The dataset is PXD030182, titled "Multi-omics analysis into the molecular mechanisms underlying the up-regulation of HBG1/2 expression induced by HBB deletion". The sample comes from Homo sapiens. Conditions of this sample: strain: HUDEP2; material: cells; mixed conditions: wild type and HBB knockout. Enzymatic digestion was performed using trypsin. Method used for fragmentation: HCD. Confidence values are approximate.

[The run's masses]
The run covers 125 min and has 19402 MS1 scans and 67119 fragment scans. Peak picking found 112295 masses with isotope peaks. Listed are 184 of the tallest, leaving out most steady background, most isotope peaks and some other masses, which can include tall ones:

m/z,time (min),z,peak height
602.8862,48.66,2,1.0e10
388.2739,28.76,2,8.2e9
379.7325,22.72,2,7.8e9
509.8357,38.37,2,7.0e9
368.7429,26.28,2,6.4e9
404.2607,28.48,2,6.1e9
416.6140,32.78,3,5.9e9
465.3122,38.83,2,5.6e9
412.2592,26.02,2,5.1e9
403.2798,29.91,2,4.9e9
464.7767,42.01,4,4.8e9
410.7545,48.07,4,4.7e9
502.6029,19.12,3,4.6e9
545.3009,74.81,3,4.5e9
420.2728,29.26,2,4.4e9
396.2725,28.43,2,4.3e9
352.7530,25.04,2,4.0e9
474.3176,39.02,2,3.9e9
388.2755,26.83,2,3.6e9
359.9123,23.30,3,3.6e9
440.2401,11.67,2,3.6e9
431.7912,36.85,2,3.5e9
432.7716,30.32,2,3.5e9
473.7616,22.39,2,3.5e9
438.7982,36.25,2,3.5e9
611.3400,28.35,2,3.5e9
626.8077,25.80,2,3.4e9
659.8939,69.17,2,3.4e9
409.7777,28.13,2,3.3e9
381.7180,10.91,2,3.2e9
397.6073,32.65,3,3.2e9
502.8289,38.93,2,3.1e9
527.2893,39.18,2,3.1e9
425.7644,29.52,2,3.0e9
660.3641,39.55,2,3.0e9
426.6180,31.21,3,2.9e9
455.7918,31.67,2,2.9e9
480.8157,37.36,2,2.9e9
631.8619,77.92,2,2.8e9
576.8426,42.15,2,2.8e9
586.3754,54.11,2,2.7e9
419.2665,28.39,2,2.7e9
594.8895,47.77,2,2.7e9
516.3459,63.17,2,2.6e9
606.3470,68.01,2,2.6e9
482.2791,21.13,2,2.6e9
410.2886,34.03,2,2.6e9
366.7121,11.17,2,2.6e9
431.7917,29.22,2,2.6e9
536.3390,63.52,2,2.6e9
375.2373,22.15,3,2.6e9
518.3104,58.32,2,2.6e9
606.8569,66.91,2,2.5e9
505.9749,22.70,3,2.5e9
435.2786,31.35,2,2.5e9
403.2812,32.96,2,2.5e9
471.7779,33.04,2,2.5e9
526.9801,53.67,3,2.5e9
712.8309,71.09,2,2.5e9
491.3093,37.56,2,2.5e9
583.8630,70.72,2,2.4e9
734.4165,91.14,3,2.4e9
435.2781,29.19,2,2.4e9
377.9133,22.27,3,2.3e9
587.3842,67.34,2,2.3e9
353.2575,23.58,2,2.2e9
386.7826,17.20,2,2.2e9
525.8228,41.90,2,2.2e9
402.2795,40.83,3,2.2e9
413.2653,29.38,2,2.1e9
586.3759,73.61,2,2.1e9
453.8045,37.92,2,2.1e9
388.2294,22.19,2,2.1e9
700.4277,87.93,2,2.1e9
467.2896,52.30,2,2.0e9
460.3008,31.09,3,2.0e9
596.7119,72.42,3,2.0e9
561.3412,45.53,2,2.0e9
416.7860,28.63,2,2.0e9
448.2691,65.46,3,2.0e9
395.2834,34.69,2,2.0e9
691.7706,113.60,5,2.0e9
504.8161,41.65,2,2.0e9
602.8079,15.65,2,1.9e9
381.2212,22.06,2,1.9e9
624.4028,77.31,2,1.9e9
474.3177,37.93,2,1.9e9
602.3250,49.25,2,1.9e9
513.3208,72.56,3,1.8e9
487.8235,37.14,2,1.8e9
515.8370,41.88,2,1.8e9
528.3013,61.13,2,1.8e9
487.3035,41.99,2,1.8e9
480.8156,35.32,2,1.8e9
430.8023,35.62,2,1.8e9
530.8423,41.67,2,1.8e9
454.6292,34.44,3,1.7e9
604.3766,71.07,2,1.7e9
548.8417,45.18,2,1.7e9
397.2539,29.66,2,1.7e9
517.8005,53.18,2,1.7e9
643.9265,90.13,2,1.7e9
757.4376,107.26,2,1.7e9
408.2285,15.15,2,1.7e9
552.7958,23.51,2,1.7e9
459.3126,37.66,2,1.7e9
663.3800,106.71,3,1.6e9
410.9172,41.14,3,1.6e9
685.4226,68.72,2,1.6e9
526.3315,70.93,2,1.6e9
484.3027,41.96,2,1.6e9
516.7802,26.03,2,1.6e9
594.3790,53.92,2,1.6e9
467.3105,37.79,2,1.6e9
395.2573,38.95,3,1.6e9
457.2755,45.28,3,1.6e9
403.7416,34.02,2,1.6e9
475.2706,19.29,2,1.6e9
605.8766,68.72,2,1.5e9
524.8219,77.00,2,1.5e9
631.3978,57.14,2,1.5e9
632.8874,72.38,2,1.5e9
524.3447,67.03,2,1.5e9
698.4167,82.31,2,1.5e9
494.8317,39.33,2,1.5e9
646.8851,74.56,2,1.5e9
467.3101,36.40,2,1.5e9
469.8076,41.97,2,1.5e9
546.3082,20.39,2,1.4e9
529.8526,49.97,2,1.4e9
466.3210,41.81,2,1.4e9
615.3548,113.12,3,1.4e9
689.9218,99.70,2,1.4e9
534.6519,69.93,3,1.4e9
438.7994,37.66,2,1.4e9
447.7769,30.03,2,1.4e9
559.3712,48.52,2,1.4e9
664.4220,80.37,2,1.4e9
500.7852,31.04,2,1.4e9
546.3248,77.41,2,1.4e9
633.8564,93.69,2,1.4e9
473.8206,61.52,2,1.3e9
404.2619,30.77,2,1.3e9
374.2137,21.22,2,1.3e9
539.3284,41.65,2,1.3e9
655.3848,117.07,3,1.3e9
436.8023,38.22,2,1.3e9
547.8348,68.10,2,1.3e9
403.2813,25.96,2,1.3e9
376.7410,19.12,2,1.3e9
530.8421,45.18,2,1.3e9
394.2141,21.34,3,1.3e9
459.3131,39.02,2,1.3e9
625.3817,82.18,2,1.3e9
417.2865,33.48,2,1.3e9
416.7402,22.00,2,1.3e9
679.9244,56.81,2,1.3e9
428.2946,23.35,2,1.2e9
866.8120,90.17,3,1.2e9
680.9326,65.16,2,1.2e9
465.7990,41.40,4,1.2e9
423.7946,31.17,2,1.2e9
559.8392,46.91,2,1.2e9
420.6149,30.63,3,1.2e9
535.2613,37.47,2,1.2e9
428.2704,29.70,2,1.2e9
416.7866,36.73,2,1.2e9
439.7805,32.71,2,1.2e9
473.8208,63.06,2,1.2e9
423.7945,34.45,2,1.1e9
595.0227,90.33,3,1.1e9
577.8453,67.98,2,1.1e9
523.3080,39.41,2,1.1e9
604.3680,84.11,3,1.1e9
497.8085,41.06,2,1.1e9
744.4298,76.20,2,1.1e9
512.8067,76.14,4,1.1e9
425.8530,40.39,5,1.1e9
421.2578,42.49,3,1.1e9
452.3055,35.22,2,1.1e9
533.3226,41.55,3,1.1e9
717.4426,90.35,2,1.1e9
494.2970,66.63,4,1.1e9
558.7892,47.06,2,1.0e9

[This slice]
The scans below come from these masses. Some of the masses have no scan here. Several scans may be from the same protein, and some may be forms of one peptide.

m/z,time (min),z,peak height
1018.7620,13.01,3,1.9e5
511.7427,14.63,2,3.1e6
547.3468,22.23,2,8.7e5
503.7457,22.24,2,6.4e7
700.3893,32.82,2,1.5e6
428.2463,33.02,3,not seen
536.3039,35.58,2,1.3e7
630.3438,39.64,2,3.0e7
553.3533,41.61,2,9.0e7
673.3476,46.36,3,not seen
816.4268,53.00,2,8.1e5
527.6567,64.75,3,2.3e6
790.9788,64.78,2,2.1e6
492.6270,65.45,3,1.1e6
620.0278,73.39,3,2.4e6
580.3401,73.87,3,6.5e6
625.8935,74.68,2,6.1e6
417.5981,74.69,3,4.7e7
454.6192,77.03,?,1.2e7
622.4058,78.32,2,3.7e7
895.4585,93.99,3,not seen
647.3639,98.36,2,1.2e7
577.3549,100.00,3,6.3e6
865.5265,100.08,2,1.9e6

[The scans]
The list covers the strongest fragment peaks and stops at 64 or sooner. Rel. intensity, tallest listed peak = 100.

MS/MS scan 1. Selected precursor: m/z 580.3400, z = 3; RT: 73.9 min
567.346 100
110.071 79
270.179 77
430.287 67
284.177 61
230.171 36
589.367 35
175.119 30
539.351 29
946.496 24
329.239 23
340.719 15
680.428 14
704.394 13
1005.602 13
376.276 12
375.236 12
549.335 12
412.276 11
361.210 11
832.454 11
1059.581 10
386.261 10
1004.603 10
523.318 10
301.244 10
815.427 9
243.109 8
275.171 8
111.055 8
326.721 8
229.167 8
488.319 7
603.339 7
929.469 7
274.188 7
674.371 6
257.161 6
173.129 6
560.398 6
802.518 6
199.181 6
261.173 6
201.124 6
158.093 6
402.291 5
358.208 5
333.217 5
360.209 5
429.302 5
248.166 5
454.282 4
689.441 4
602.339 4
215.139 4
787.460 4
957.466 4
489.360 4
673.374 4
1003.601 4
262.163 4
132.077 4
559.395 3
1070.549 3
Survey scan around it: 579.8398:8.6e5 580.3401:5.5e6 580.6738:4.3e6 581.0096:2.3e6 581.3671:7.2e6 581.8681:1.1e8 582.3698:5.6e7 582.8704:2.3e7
Fragment annotation: y1 +R = 175.119; y2 +V = 274.188; y3 +T = 375.236; y4 +L = 488.319; y5 +T = 589.367; y6 +D = 704.394; y7 +Q = 832.454; y8 +N = 946.496; y9 +L = 1059.581; b1 +[TMT6plex]-V = 329.239; b2 +T = 430.287; b3 +H = 567.346; b3(2+) = 284.177; b4 +L = 680.428; b4(2+) = 340.719; b6(2+) +LN = 454.282; y1-NH3 = 158.093; y2-NH3 = 257.161; y3-NH3 = 358.208; y7-NH3 = 815.427; y8-NH3 = 929.469; b2-H2O = 412.276; b3-H2O = 549.335; b3-H2O(2+) = 275.171; b10-NH3(2+) = 674.371; a1 = 301.244; a2 = 402.291; a3 = 539.351; internal TV-CO = 173.129; internal TV = 201.124; internal TL = 215.139; internal NQ = 243.109; immonium H = 110.071; tag ion = 230.171
Matches:
1. [TMT6plex]-VTHLLNQDTLTVR | 99%
Protein: Kelch-like protein 7 (KLHL7, Q8IXQ5)

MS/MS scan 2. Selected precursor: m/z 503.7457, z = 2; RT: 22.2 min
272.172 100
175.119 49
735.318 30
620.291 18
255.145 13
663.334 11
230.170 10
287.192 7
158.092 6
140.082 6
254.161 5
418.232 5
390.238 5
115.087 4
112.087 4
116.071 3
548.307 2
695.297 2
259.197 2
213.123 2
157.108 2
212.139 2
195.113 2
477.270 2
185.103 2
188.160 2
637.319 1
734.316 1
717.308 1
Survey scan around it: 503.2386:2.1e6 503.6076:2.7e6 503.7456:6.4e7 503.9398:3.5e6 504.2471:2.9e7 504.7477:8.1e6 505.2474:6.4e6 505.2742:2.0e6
Fragment annotation: y1 +R = 175.119; y2 +P = 272.172; b1 +[TMT6plex]-G = 287.192; b2 +M = 418.232; b4 +SD = 620.291; b5 +D = 735.318; y1-H2O = 157.108; y1-NH3 = 158.092; y2-H2O = 254.161; y2-NH3 = 255.145; b5-H2O = 717.308; a1 = 259.197; a2 = 390.238; a3 = 477.270; immonium R-NH3 = 112.087; tag ion = 230.170
Matches:
1. [TMT6plex]-GMSDDPR | 98%
Protein: SWI/SNF-related matrix-associated actin-dependent regulator of chromatin subfamily A member 4 (SMARCA4, P51532)

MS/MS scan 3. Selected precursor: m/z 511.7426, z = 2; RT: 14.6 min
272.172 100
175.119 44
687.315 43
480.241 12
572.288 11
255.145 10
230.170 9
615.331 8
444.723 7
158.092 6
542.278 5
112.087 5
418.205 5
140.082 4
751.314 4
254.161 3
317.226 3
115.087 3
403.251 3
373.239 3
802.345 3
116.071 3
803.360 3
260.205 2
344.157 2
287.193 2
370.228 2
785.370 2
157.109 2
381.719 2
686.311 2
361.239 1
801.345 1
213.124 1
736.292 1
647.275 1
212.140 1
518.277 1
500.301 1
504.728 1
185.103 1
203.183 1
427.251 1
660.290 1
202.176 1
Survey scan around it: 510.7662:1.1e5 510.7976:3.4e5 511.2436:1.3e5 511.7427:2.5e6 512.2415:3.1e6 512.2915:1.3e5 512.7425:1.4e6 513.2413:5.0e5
Compared with scan 2, this peptide measures about 15.99 Da heavier. Recurring here: scan 2's b1, y1 and y2. Shifted by that mass: scan 2's b5 to 751.314.
Fragment annotation: y1 +R = 175.119; y2 +P = 272.172; y6 = 736.292; b1 +[TMT6plex]-G = 287.193; b5 = 751.314; y1-H2O = 157.109; y1-NH3 = 158.092; y2-H2O = 254.161; y2-NH3 = 255.145; b2-CH4SO = 370.228; b4-CH4SO = 572.288; b5-CH4SO = 687.315; immonium R-NH3 = 112.087; tag ion = 230.170
Matches:
1. [TMT6plex]-GM[Oxidation]SDDPR | 85%
Protein: SWI/SNF-related matrix-associated actin-dependent regulator of chromatin subfamily A member 4 (SMARCA4, P51532)

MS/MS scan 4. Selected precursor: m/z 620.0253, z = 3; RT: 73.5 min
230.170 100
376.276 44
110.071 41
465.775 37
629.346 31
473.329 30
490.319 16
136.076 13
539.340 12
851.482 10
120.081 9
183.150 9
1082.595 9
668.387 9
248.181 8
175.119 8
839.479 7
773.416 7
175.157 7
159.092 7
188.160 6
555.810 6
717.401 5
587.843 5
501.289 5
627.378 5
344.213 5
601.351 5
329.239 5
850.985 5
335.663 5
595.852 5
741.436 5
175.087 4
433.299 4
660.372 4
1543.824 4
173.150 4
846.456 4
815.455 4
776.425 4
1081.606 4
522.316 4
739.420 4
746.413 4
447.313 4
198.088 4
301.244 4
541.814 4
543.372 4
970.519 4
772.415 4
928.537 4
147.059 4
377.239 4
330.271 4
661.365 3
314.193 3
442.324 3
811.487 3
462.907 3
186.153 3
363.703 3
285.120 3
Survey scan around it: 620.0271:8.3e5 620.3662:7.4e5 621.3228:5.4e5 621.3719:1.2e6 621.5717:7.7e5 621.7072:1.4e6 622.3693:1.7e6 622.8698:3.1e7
Fragment annotation: y1 +K[TMT6plex] = 376.276; y2 +Y = 539.340; y3 +E = 668.387; y4 +F = 815.455; y5 +L = 928.537; b1 +[TMT6plex]-N = 344.213; b4(2+) +K[TMT6plex]ND = 465.775; b5(2+) +L = 522.316; b6(2+) +F = 595.852; b7(2+) +E = 660.372; immonium F = 120.081; immonium Y = 136.076; tag ion = 230.170
Matches:
1. [TMT6plex]-NK[TMT6plex]NDLFEYK[TMT6plex] | 98%
Protein: Leucine-zipper-like transcriptional regulator 1 (LZTR1, Q8N653)

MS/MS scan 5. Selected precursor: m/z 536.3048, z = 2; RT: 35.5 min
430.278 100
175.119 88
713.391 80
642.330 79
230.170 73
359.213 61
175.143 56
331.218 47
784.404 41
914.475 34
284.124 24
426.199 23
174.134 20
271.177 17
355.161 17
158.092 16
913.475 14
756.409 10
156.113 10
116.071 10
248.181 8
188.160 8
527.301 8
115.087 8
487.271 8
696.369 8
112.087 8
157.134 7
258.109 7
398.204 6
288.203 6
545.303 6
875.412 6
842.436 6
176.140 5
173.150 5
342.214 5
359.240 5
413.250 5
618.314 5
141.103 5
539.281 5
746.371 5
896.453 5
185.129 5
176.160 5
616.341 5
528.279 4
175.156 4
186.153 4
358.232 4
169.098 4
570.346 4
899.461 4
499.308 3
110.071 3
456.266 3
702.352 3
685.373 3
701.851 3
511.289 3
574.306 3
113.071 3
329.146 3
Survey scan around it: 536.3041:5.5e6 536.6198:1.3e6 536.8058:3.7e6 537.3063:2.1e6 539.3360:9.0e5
Fragment annotation: y1 +R = 175.119; y2 +I = 288.203; y3 +A = 359.240; y4 +A = 430.278; y5 +D = 545.303; y6 +A = 616.341; y7 +P = 713.391; b1 +[TMT6plex]-E = 359.213; b2 +P = 456.266; b3 +A = 527.301; b4 +D = 642.330; b6 +AA = 784.404; y1-NH3 = 158.092; y2-NH3 = 271.177; y3-NH3 = 342.214; y4-NH3 = 413.250; y5-NH3 = 528.279; y7-NH3 = 696.369; a1 = 331.218; a3 = 499.308; a6 = 756.409; internal PA-CO = 141.103; internal AI-CO = 157.134; internal PA = 169.098; internal AI = 185.129; internal ADA = 258.109; internal PAD = 284.124; internal ADAA = 329.146; internal PADA = 355.161; internal PADAA = 426.199; internal PADAAI = 539.281; immonium R-NH3 = 112.087; tag ion = 230.170
Matches:
1. [TMT6plex]-EPADAAIR | 99%
Protein: Mannosyl-oligosaccharide 1,2-alpha-mannosidase IA (MAN1A1, P33908)

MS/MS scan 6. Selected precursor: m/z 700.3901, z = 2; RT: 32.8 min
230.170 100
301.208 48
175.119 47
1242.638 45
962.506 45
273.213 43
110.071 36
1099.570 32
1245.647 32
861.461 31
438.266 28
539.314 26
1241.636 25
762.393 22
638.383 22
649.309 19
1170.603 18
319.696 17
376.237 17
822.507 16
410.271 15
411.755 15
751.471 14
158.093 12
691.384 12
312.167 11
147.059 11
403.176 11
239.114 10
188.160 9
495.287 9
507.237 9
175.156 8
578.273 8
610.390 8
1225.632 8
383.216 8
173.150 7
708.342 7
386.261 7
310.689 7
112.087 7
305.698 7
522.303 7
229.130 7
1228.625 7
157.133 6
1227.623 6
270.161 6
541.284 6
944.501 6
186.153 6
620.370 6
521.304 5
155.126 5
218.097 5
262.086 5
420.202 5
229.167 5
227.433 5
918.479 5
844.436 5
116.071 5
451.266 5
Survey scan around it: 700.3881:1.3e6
Fragment annotation: y1 +R = 175.119; y3 +C[+71.0371]A = 420.202; y4 +S = 507.237; y5 +A = 578.273; y6 +A = 649.309; y7 +L = 762.393; y8 +V = 861.461; y9 +T = 962.506; y10 +H = 1099.570; b1 +[+229.1629]-A = 301.208; b2 +H = 438.266; b3 +T = 539.314; b4 +V = 638.383; b5 +L = 751.471; b5(2+) = 376.237; b6 +A = 822.507; b6(2+) = 411.755; y1-NH3 = 158.093; y2-NH3 = 229.130; y3-NH3 = 403.176; y8-NH3 = 844.436; y9-H2O = 944.501; y10-H2O(2+) = 541.284; b3-H2O = 521.304; b4-H2O = 620.370; a1 = 273.213; a2 = 410.271; a4 = 610.390; p-H2O(2+) = 691.384; internal HT = 239.114; internal SC[+71.0371] = 262.086; internal HTVL = 451.266; immonium H = 110.071; immonium R-NH3 = 112.087; tag ion = 230.170
Matches:
1. [+229.1629]-AHTVLAASC[+71.0371]AR | 90%
Protein: Protein THEM6 (THEM6, Q8WUY1)

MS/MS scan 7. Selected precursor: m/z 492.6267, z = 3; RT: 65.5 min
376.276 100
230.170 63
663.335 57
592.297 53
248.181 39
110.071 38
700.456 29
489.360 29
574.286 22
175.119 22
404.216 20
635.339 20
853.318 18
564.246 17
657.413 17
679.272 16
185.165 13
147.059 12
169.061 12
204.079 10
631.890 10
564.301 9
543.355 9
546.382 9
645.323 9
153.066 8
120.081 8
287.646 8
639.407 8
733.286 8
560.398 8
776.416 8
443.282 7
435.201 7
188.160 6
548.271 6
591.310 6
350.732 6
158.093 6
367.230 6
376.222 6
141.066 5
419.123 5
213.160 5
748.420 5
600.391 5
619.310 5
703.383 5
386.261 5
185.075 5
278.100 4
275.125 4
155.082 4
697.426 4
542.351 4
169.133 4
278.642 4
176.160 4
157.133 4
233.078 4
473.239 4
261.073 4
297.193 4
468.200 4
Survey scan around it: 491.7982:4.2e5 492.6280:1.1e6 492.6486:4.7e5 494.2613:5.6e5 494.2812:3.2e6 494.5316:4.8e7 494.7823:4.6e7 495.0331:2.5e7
Fragment annotation: y1 +K[+229.1629] = 376.276; y2 +L = 489.360; y3 +G = 546.382; y5 +AT[-18.0106] = 700.456; y5(2+) = 350.732; b1 +[+229.1629]-C[+71.0371] = 404.216; b3 +ST = 592.297; b4 +A = 663.335; b5 +I = 776.416; b2-H2O = 473.239; b3-H2O = 574.286; b4-H2O = 645.323; a1 = 376.222; a3 = 564.301; a4 = 635.339; a5 = 748.420; internal T[-18.0106]G = 141.066; internal AT[-18.0106] = 155.082; tag ion = 230.170
Matches:
1. [+229.1629]-C[+71.0371]STAIAT[-18.0106]GLK[+229.1629] | 40%
Protein: Kinesin-like protein KIFC1 (KIFC1, Q9BW19), if the peptide is right

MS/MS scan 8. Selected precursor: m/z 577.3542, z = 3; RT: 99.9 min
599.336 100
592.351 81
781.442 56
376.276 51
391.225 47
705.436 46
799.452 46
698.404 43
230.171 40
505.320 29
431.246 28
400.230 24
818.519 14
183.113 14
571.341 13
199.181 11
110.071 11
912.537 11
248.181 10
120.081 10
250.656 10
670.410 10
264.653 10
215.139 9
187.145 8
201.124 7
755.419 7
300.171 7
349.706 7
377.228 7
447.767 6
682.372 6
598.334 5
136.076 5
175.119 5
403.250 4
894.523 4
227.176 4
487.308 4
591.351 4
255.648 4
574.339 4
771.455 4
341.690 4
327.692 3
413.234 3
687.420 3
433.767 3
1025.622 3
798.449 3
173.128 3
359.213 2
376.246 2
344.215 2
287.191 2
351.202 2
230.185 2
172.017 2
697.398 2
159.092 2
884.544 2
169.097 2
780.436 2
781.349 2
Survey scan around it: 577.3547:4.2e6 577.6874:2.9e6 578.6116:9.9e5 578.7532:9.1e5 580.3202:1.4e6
Fragment annotation: y1 +K[TMT6plex] = 376.276; y2 +E = 505.320; y3 +S = 592.351; y4 +I = 705.436; y5 +L = 818.519; b1 +[TMT6plex]-G = 287.191; b2 +G = 344.215; b3 +S = 431.246; b5 +PA = 599.336; b6 +V = 698.404; b7 +T = 799.452; b8 +L = 912.537; b9 +L = 1025.622; y2-H2O = 487.308; y3-H2O = 574.339; y4-H2O = 687.420; b3-H2O = 413.234; b7-H2O = 781.442; b8-H2O = 894.523; a3 = 403.250; a5 = 571.341; a6 = 670.410; a7 = 771.455; a8 = 884.544; internal PA = 169.097; internal VT-CO = 173.128; internal VT-H2O = 183.113; internal TL-CO = 187.145; internal LL-CO = 199.181; internal VT = 201.124; internal TL = 215.139; internal LL = 227.176; tag ion = 230.171
Matches:
1. [TMT6plex]-GGSPAVTLLISEK[TMT6plex] | 99%
Protein: Cyclic GMP-AMP synthase (CGAS, Q8N884)

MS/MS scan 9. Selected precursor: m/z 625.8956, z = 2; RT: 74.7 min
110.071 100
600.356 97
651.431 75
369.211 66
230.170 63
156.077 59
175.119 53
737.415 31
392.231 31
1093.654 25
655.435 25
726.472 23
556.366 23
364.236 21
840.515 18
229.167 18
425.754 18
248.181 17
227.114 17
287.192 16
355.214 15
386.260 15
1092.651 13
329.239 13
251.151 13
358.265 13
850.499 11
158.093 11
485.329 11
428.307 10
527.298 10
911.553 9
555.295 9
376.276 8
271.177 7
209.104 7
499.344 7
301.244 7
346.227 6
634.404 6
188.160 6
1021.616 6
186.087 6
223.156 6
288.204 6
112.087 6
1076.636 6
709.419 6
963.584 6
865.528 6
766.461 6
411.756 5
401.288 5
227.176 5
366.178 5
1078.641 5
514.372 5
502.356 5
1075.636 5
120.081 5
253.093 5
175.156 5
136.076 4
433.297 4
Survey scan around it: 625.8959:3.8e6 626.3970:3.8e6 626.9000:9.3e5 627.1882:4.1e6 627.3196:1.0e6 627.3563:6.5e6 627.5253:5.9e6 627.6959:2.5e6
Fragment annotation: y1 +R = 175.119; y2 +L = 288.204; y3 +L = 401.288; y4 +L = 514.372; y5 +H = 651.431; y6 +D = 766.461; y7 +V = 865.528; b1 +[TMT6plex]-G = 287.192; b2 +V = 386.260; b3 +V = 485.329; b4 +D = 600.356; b5 +H = 737.415; b5(2+) = 369.211; b6 +L = 850.499; b6(2+) = 425.754; b7 +L = 963.584; y1-NH3 = 158.093; y2-NH3 = 271.177; y5-NH3 = 634.404; a2 = 358.265; a5 = 709.419; internal HL-CO = 223.156; internal LL = 227.176; internal HL = 251.151; internal DH = 253.093; internal HLL = 364.236; internal DHL = 366.178; immonium H = 110.071; immonium R-NH3 = 112.087; tag ion = 230.170
Matches:
1. [TMT6plex]-GVVDHLLLR | 99%
Protein: Cyclic GMP-AMP synthase (CGAS, Q8N884)

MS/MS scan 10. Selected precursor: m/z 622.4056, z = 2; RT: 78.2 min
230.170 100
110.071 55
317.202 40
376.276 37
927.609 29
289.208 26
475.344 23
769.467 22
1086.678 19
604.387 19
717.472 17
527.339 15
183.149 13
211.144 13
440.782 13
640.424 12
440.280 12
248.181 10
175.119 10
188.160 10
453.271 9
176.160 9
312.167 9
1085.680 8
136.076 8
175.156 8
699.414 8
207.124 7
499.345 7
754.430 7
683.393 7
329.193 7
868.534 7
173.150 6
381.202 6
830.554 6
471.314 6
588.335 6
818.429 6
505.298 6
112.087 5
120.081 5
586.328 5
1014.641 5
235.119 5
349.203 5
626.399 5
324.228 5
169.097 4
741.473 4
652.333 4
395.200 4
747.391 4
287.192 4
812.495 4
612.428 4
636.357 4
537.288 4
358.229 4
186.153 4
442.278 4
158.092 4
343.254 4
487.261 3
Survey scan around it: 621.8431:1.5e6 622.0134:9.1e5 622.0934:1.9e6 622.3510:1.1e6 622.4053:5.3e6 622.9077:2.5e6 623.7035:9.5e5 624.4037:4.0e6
Fragment annotation: y1 +K[TMT6plex] = 376.276; y2 +V = 475.344; y3 +E = 604.387; y4 +L = 717.472; y5 +L = 830.554; y6 +P = 927.609; b1 +[TMT6plex]-S = 317.202; b3 +PL = 527.339; b4 +L = 640.424; b5 +E = 769.467; b6 +V = 868.534; a1 = 289.208; a3 = 499.345; a4 = 612.428; a5 = 741.473; internal PLL = 324.228; internal PLLE = 453.271; tag ion = 230.170
Matches:
1. [TMT6plex]-SPLLEVK[TMT6plex] | 98%
Protein: Kinesin-like protein KIFC1 (KIFC1, Q9BW19)

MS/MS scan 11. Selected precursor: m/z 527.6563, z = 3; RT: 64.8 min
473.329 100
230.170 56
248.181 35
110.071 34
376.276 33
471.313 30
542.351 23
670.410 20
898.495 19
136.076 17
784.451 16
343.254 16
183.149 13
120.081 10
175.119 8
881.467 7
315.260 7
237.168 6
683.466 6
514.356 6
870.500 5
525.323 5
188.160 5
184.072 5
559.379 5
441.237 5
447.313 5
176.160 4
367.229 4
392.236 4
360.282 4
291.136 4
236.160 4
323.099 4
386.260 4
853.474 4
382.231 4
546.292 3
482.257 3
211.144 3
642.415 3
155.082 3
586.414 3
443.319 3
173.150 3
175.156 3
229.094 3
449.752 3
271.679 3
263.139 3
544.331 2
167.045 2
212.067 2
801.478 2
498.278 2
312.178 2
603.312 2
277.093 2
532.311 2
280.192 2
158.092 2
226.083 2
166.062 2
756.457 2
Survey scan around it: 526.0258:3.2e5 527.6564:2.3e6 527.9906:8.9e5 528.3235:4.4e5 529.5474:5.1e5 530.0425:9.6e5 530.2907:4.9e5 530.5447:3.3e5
Fragment annotation: y1 +K[TMT6plex] = 376.276; y2 +P = 473.329; y2(2+) = 237.168; y3 +L = 586.414; y4 +P = 683.466; b1 +[TMT6plex]-L = 343.254; b2 +Q = 471.313; b3 +A = 542.351; b4 +Q = 670.410; b5 +N = 784.451; b6 +N = 898.495; b3-NH3 = 525.323; b6-NH3 = 881.467; a1 = 315.260; a2 = 443.319; a3 = 514.356; a4 = 642.415; a5 = 756.457; a6 = 870.500; internal PL-CO = 183.149; internal PL = 211.144; internal NN = 229.094; tag ion = 230.170
Matches:
1. [TMT6plex]-LQAQNNPLPK[TMT6plex] | 99%
Protein: Mitochondrial glutathione transporter SLC25A40 (SLC25A40, Q8TBP6)

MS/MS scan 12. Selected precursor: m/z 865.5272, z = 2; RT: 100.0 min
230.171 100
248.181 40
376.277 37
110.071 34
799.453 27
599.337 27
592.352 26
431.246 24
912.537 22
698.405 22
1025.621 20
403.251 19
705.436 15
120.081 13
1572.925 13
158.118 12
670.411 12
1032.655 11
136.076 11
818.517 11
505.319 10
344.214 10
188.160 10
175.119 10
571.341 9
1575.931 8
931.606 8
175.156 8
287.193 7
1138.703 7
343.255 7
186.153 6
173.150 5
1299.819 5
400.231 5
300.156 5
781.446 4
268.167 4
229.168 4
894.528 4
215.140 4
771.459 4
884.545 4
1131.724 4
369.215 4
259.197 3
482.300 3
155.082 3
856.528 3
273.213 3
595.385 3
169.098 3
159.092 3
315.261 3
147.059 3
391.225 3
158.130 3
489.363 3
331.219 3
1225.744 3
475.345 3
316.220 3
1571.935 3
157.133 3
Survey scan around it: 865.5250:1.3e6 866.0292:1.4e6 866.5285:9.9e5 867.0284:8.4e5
Same neutral mass as scan 8, in a different charge state and at about the same time. Shared peaks include scan 8's b7, b8, b9, y1, y2, y3, y4 and y5.
Fragment annotation: y1 +K[TMT6plex] = 376.277; y2 +E = 505.319; y3 +S = 592.352; y4 +I = 705.436; y5 +L = 818.517; y6 +L = 931.606; y7 +T = 1032.655; y8 +V = 1131.724; y10 +PA = 1299.819; b1 +[TMT6plex]-G = 287.193; b2 +G = 344.214; b3 +S = 431.246; b5 +PA = 599.337; b6 +V = 698.405; b7 +T = 799.453; b8 +L = 912.537; b9 +L = 1025.621; b10 +I = 1138.703; b11 +S = 1225.744; b7-H2O = 781.446; b8-H2O = 894.528; a1 = 259.197; a2 = 316.220; a3 = 403.251; a5 = 571.341; a6 = 670.411; a7 = 771.459; a8 = 884.545; p-H2O(2+) = 856.528; internal PA = 169.098; internal TL = 215.140; internal PAV = 268.167; internal PAVT = 369.215; internal PAVTL = 482.300; internal PAVTLL = 595.385; tag ion = 230.171
Matches:
1. [TMT6plex]-GGSPAVTLLISEK[TMT6plex] | 99%
Protein: Cyclic GMP-AMP synthase (CGAS, Q8N884)

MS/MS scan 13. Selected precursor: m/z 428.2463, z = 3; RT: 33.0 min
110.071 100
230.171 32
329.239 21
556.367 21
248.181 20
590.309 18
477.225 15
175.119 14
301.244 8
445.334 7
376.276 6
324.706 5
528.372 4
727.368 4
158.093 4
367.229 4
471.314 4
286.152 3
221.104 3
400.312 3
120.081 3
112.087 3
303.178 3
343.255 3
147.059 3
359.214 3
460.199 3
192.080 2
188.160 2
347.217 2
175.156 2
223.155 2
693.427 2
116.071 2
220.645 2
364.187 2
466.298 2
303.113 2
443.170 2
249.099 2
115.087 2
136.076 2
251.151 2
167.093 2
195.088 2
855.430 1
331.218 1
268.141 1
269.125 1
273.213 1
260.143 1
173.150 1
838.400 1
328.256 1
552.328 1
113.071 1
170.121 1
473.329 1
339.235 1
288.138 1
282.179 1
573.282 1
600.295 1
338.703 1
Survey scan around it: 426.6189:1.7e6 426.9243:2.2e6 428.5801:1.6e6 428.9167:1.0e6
Fragment annotation: y1 +R = 175.119; y2 +Q = 303.178; y3 +C[+71.0371] = 477.225; y4 +L = 590.309; y5 +H = 727.368; y5(2+) = 364.187; y6 +Q = 855.430; b1 +[+229.1629]-V = 329.239; b3 +VQ = 556.367; b4 +H = 693.427; b4(2+) = 347.217; y1-NH3 = 158.093; y2-NH3 = 286.152; y3-NH3 = 460.199; y4-NH3 = 573.282; y6-NH3 = 838.400; b4-NH3(2+) = 338.703; a1 = 301.244; a2 = 400.312; a3 = 528.372; internal HL-CO = 223.155; internal HL = 251.151; internal LC[+71.0371]-CO = 260.143; internal LC[+71.0371] = 288.138; internal C[+71.0371]Q = 303.113; immonium H = 110.071; immonium R-NH3 = 112.087; tag ion = 230.171
Matches:
1. [+229.1629]-VVQHLC[+71.0371]QR | 90%
Protein: Protein THEM6 (THEM6, Q8WUY1)

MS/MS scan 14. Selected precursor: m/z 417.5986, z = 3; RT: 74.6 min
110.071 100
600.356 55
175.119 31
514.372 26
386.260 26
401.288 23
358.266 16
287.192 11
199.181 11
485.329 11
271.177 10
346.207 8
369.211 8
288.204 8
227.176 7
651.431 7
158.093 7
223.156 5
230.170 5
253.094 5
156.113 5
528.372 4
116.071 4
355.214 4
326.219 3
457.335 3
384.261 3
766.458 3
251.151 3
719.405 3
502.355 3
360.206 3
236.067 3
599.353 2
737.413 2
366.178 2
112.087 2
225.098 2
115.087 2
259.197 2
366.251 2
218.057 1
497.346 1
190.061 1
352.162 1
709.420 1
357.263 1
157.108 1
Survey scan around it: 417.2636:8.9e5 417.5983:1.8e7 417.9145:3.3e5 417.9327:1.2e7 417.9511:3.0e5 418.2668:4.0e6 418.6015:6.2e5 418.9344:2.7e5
Same neutral mass as scan 9, at another charge and at about the same time. The peaks in common include scan 9's b5, b5(2+), y1, y2, y3, y4, y5 and y6.
Fragment annotation: y1 +R = 175.119; y2 +L = 288.204; y3 +L = 401.288; y4 +L = 514.372; y5 +H = 651.431; y5(2+) = 326.219; y6 +D = 766.458; b1 +[TMT6plex]-G = 287.192; b2 +V = 386.260; b3 +V = 485.329; b4 +D = 600.356; b5 +H = 737.413; b5(2+) = 369.211; y1-H2O = 157.108; y1-NH3 = 158.093; y2-NH3 = 271.177; y3-NH3 = 384.261; y4-NH3 = 497.346; b5-H2O = 719.405; b5-H2O(2+) = 360.206; a1 = 259.197; a2 = 358.266; a3 = 457.335; a5 = 709.420; internal LL-CO = 199.181; internal HL-CO = 223.156; internal DH-CO = 225.098; internal LL = 227.176; internal HL = 251.151; internal DH = 253.094; internal VDH = 352.162; internal DHL = 366.178; immonium H = 110.071; immonium R-NH3 = 112.087; tag ion = 230.170
Matches:
1. [TMT6plex]-GVVDHLLLR | 99%
Protein: Cyclic GMP-AMP synthase (CGAS, Q8N884)

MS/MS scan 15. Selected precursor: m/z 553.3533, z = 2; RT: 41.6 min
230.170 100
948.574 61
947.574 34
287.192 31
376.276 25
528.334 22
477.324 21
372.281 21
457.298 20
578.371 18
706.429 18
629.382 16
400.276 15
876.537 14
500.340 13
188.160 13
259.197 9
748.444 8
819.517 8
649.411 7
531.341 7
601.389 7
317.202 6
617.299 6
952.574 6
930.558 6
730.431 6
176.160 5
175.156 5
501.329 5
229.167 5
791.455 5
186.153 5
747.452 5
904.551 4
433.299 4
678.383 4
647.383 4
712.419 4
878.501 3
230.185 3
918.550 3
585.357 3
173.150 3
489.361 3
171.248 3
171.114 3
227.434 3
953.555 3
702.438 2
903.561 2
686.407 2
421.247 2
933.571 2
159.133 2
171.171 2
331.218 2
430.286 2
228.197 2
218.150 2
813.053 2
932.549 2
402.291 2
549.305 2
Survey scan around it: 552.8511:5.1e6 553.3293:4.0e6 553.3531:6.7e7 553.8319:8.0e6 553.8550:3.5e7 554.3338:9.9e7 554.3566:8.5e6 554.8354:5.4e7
Fragment annotation: y1 +K[TMT6plex] = 376.276; y2 +T = 477.324; y3 +T = 578.371; y4 +A = 649.411; y5 +G = 706.429; y6 +L = 819.517; b1 +[TMT6plex]-G = 287.192; b2 +L = 400.276; b3 +G = 457.298; b4 +A = 528.334; b5 +T = 629.382; b6 +T = 730.431; b6-H2O = 712.419; a1 = 259.197; a2 = 372.281; a4 = 500.340; a5 = 601.389; a6 = 702.438; tag ion = 230.170
Matches:
1. [TMT6plex]-GLGATTK[TMT6plex] | 99%
Protein: Kinesin-like protein KIFC1 (KIFC1, Q9BW19)

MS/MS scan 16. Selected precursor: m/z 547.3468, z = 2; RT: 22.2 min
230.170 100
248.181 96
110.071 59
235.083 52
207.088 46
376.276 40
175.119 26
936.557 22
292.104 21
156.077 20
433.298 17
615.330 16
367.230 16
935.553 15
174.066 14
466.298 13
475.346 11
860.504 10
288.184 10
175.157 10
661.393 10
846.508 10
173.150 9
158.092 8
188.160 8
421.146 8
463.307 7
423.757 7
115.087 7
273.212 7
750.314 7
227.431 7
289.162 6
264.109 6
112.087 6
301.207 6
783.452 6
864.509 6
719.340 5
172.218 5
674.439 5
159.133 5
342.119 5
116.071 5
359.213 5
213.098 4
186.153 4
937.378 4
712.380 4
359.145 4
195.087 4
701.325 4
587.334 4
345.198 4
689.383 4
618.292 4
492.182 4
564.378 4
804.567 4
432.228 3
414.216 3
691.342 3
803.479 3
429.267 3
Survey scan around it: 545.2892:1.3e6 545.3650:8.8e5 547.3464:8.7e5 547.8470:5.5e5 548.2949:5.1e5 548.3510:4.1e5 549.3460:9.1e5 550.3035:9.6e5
Fragment annotation: none
Matches: no peptide assigned

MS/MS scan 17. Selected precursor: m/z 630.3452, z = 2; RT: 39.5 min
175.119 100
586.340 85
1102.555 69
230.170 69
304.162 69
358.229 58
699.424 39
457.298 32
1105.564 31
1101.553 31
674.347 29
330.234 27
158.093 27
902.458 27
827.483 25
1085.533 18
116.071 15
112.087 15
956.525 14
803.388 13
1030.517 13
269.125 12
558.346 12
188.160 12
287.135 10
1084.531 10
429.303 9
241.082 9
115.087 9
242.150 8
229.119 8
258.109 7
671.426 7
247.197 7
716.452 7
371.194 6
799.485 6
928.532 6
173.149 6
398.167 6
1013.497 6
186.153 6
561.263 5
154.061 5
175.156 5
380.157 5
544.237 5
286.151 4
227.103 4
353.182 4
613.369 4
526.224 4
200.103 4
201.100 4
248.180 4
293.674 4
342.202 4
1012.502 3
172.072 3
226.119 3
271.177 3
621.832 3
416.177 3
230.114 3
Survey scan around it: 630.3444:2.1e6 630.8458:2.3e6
Fragment annotation: y1 +R = 175.119; y2 +E = 304.162; y4 +QE = 561.263; y5 +L = 674.347; y6 +E = 803.388; y7 +V = 902.458; b1 +[TMT6plex]-Q = 358.229; b2 +V = 457.298; b3 +E = 586.340; b4 +L = 699.424; b5 +Q = 827.483; b6 +E = 956.525; y1-NH3 = 158.093; y2-H2O = 286.151; y2-NH3 = 287.135; y3-NH3 = 416.177; y4-NH3 = 544.237; a1 = 330.234; a2 = 429.303; a3 = 558.346; a4 = 671.426; a5 = 799.485; a6 = 928.532; p-NH3(2+) = 621.832; internal VE = 229.119; internal QE-CO = 230.114; internal LQ = 242.150; internal QE = 258.109; internal VEL = 342.202; internal ELQ-H2O = 353.182; internal ELQ = 371.194; immonium R-NH3 = 112.087; tag ion = 230.170
Matches:
1. [TMT6plex]-QVELQEER | 99%
Protein: Kinesin-like protein KIFC1 (KIFC1, Q9BW19)

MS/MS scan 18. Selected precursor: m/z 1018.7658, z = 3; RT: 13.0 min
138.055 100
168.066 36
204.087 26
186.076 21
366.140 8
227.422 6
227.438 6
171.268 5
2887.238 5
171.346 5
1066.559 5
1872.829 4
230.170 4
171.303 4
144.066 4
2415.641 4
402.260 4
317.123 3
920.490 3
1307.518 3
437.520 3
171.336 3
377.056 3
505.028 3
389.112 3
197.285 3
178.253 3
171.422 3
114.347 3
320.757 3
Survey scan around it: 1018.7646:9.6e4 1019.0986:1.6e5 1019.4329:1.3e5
Fragment annotation: none
Matches: no confident match

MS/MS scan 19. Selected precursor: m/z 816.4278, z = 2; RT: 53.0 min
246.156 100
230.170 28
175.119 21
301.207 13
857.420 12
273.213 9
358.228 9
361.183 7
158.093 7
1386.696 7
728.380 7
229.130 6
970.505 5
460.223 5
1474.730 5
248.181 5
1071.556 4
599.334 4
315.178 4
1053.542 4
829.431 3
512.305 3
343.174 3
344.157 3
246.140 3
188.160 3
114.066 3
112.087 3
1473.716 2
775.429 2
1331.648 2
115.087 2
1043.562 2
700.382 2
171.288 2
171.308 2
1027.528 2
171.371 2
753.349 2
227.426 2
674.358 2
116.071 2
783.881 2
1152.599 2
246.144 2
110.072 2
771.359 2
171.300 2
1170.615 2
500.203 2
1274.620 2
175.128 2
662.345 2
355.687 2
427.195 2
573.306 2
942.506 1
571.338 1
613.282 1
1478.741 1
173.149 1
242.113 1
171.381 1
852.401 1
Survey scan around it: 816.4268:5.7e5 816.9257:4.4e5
Fragment annotation: y1 +R = 175.119; y2 +A = 246.156; y3 +N[Deamidated] = 361.183; y6 +TVT = 662.345; y7 +L = 775.429; y12 = 1274.620; y13 +G = 1331.648; b1 +[TMT6plex]-A = 301.207; b2 +G = 358.228; b4 +PG = 512.305; b5 +S = 599.334; b6 +E = 728.380; b7 +E = 857.420; b8 +L = 970.505; b9 +T = 1071.556; b10 +V = 1170.615; b12 +TN[Deamidated] = 1386.696; y1-NH3 = 158.093; y2-NH3 = 229.130; y3-H2O = 343.174; y3-NH3 = 344.157; b9-H2O = 1053.542; b10-H2O = 1152.599; a1 = 273.213; a5 = 571.338; a6 = 700.382; a7 = 829.431; a8 = 942.506; a9 = 1043.562; internal PGS = 242.113; internal PGSEEL = 613.282; immonium R-NH3 = 112.087; tag ion = 230.170
Matches:
1. [TMT6plex]-AGPGSEELTVTN[Deamidated]AR | 99%
Protein: Kinesin-like protein KIFC1 (KIFC1, Q9BW19)

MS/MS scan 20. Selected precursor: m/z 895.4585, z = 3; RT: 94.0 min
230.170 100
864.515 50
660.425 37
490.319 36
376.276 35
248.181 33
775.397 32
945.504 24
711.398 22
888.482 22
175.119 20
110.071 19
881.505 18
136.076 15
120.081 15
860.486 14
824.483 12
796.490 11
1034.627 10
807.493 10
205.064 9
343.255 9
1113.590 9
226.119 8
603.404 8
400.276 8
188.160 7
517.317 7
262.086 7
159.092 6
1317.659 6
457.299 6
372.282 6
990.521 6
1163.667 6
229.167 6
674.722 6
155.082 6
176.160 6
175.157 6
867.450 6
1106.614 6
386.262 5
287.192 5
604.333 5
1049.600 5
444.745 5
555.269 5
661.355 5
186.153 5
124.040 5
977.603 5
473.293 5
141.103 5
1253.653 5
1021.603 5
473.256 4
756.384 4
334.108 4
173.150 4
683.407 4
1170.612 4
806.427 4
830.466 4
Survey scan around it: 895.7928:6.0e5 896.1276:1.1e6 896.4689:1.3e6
Fragment annotation: none
Matches: none found

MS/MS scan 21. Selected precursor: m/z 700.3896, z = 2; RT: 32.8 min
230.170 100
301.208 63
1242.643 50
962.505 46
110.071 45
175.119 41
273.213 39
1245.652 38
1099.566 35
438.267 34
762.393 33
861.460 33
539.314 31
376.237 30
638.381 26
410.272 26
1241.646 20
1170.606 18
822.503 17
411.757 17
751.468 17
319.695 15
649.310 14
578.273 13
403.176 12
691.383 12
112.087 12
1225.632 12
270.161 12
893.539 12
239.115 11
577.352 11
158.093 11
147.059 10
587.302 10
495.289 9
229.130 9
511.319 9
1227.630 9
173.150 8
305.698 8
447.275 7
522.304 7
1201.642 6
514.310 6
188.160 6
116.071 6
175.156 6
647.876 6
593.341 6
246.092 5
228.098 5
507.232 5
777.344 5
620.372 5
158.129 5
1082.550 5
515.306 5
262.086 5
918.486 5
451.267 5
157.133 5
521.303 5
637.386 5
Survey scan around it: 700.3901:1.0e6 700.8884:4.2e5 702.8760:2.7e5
The same precursor as scan 6 and at about the same time. The peaks in common include scan 6's y1, y4, y5, y6, y7, y8, y9 and y10.
Fragment annotation: y1 +R = 175.119; y4 +SC[+71.0371]A = 507.232; y5 +A = 578.273; y6 +A = 649.310; y7 +L = 762.393; y8 +V = 861.460; y9 +T = 962.505; y10 +H = 1099.566; b1 +[+229.1629]-A = 301.208; b2 +H = 438.267; b3 +T = 539.314; b4 +V = 638.381; b5 +L = 751.468; b5(2+) = 376.237; b6 +A = 822.503; b6(2+) = 411.757; b7 +A = 893.539; b7(2+) = 447.275; y1-NH3 = 158.093; y2-NH3 = 229.130; y3-NH3 = 403.176; y10-NH3 = 1082.550; b3-H2O = 521.303; b4-H2O = 620.372; a1 = 273.213; a2 = 410.272; a3 = 511.319; p-H2O(2+) = 691.383; internal HT = 239.115; internal C[+71.0371]A = 246.092; internal SC[+71.0371] = 262.086; internal HTVL = 451.267; immonium H = 110.071; immonium R-NH3 = 112.087; tag ion = 230.170
Matches:
1. [+229.1629]-AHTVLAASC[+71.0371]AR | 90%
Protein: Protein THEM6 (THEM6, Q8WUY1)

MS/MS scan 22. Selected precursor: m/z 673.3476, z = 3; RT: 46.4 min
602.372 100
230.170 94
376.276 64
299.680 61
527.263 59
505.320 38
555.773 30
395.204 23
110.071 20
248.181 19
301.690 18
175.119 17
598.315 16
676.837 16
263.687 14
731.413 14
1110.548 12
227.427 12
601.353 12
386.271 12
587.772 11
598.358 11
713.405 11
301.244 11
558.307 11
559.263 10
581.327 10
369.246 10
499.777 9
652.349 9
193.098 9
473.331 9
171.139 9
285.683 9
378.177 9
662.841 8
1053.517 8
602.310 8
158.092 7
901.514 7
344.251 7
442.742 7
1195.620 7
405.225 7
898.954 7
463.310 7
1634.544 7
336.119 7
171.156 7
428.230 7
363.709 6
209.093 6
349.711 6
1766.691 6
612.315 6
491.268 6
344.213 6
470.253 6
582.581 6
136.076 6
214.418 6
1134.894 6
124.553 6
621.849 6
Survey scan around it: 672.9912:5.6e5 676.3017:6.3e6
Fragment annotation: y1 +K[TMT6plex] = 376.276; y2 +E = 505.320; y3 +P = 602.372; y3(2+) = 301.690; y4 +E = 731.413; y6 +GL = 901.514; b1 +[TMT6plex]-R = 386.271; b3(2+) +PD = 299.680; b4(2+) +Q = 363.709; b7(2+) +M[Oxidation]ED = 559.263; b8(2+) +G = 587.772; y4-H2O = 713.405; y7-H2O(2+) = 499.777; b3-NH3 = 581.327; b7-CH4SO = 1053.517; tag ion = 230.170
Matches:
1. [TMT6plex]-RPDQM[Oxidation]EDGLEPEK[TMT6plex] | 99%
Protein: Kinesin-like protein KIFC1 (KIFC1, Q9BW19)

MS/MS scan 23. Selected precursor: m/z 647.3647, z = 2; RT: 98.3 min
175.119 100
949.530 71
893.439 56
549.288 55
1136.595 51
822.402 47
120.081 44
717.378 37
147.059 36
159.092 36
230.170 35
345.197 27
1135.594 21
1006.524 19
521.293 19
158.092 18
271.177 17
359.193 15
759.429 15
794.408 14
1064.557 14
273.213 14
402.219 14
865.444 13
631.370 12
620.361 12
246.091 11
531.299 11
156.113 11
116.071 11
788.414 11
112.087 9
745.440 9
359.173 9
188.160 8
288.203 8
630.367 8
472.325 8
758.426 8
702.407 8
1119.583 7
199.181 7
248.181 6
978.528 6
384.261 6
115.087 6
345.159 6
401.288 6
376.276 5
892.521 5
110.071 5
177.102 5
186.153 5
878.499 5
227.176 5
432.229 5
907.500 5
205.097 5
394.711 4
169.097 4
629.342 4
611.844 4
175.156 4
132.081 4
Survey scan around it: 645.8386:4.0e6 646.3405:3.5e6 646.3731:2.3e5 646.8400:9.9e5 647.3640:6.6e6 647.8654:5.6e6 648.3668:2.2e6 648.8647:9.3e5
Fragment annotation: y1 +R = 175.119; y2 +L = 288.203; y3 +L = 401.288; y4 +A = 472.325; y6 +VC[+71.0371] = 745.440; y8 +GF = 949.530; b1 +[+229.1629]-D = 345.197; b2 +G = 402.219; b3 +F = 549.288; b5 +VC[+71.0371] = 822.402; b6 +A = 893.439; b7 +L = 1006.524; y1-NH3 = 158.092; y2-NH3 = 271.177; y3-NH3 = 384.261; y5-NH3 = 629.342; a3 = 521.293; a5 = 794.408; a6 = 865.444; a7 = 978.528; internal GF-CO = 177.102; internal LL-CO = 199.181; internal GF = 205.097; internal LL = 227.176; internal C[+71.0371]A = 246.091; internal VC[+71.0371]A = 345.159; internal C[+71.0371]AL = 359.173; immonium R-NH3 = 112.087; immonium F = 120.081; tag ion = 230.170
Matches:
1. [+229.1629]-DGFVC[+71.0371]ALLR | 90%
Protein: Protein THEM6 (THEM6, Q8WUY1)

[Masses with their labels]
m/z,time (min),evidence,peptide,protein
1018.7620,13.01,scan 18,unlabelled,-
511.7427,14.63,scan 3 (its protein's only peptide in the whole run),[TMT6plex]-GM[Oxidation]SDDPR,SMARCA4 (rests on one peptide)
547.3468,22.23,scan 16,unlabelled,-
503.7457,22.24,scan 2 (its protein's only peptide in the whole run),[TMT6plex]-GMSDDPR,SMARCA4 (rests on one peptide)
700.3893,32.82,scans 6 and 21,[+229.1629]-AHTVLAASC[+71.0371]AR,THEM6
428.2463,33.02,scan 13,[+229.1629]-VVQHLC[+71.0371]QR,THEM6
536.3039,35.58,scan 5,[TMT6plex]-EPADAAIR,MAN1A1
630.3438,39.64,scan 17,[TMT6plex]-QVELQEER,KIFC1
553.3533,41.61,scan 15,[TMT6plex]-GLGATTK[TMT6plex],KIFC1
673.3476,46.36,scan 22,[TMT6plex]-RPDQM[Oxidation]EDGLEPEK[TMT6plex],KIFC1
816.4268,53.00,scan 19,[TMT6plex]-AGPGSEELTVTN[Deamidated]AR,KIFC1
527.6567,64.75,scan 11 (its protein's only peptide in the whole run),[TMT6plex]-LQAQNNPLPK[TMT6plex],SLC25A40 (rests on one peptide)
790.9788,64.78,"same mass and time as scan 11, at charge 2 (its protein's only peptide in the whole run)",[TMT6plex]-LQAQNNPLPK[TMT6plex],SLC25A40 (rests on one peptide)
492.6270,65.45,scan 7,[+229.1629]-C[+71.0371]STAIAT[-18.0106]GLK[+229.1629] (only a guess),"KIFC1, if the peptide is right"
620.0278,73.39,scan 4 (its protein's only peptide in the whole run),[TMT6plex]-NK[TMT6plex]NDLFEYK[TMT6plex],LZTR1 (rests on one peptide)
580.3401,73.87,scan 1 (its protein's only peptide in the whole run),[TMT6plex]-VTHLLNQDTLTVR,KLHL7 (rests on one peptide)
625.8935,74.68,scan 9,[TMT6plex]-GVVDHLLLR,CGAS
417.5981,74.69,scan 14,[TMT6plex]-GVVDHLLLR,CGAS
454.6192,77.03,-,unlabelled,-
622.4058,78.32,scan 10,[TMT6plex]-SPLLEVK[TMT6plex],KIFC1
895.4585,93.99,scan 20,unlabelled,-
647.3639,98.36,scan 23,[+229.1629]-DGFVC[+71.0371]ALLR,THEM6
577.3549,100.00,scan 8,[TMT6plex]-GGSPAVTLLISEK[TMT6plex],CGAS
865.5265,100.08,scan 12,[TMT6plex]-GGSPAVTLLISEK[TMT6plex],CGAS

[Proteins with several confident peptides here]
- Scans 6, 13, 21 and 23: 3 peptides of Protein THEM6 (THEM6, Q8WUY1). These scans cover residues 96-106, 142-150 and 163-170 of its 208 residues.
- Scans 8, 9, 12 and 14: 2 peptides of Cyclic GMP-AMP synthase (CGAS, Q8N884). These scans cover residues 188-196 and 303-315 of its 522 residues.
- Scans 10, 15, 17, 19 and 22: 5 peptides of Kinesin-like protein KIFC1 (KIFC1, Q9BW19). These scans cover residues 6-12, 38-50, 55-61, 234-241 and 490-503 of its 673 residues. Scan 7 may belong here too.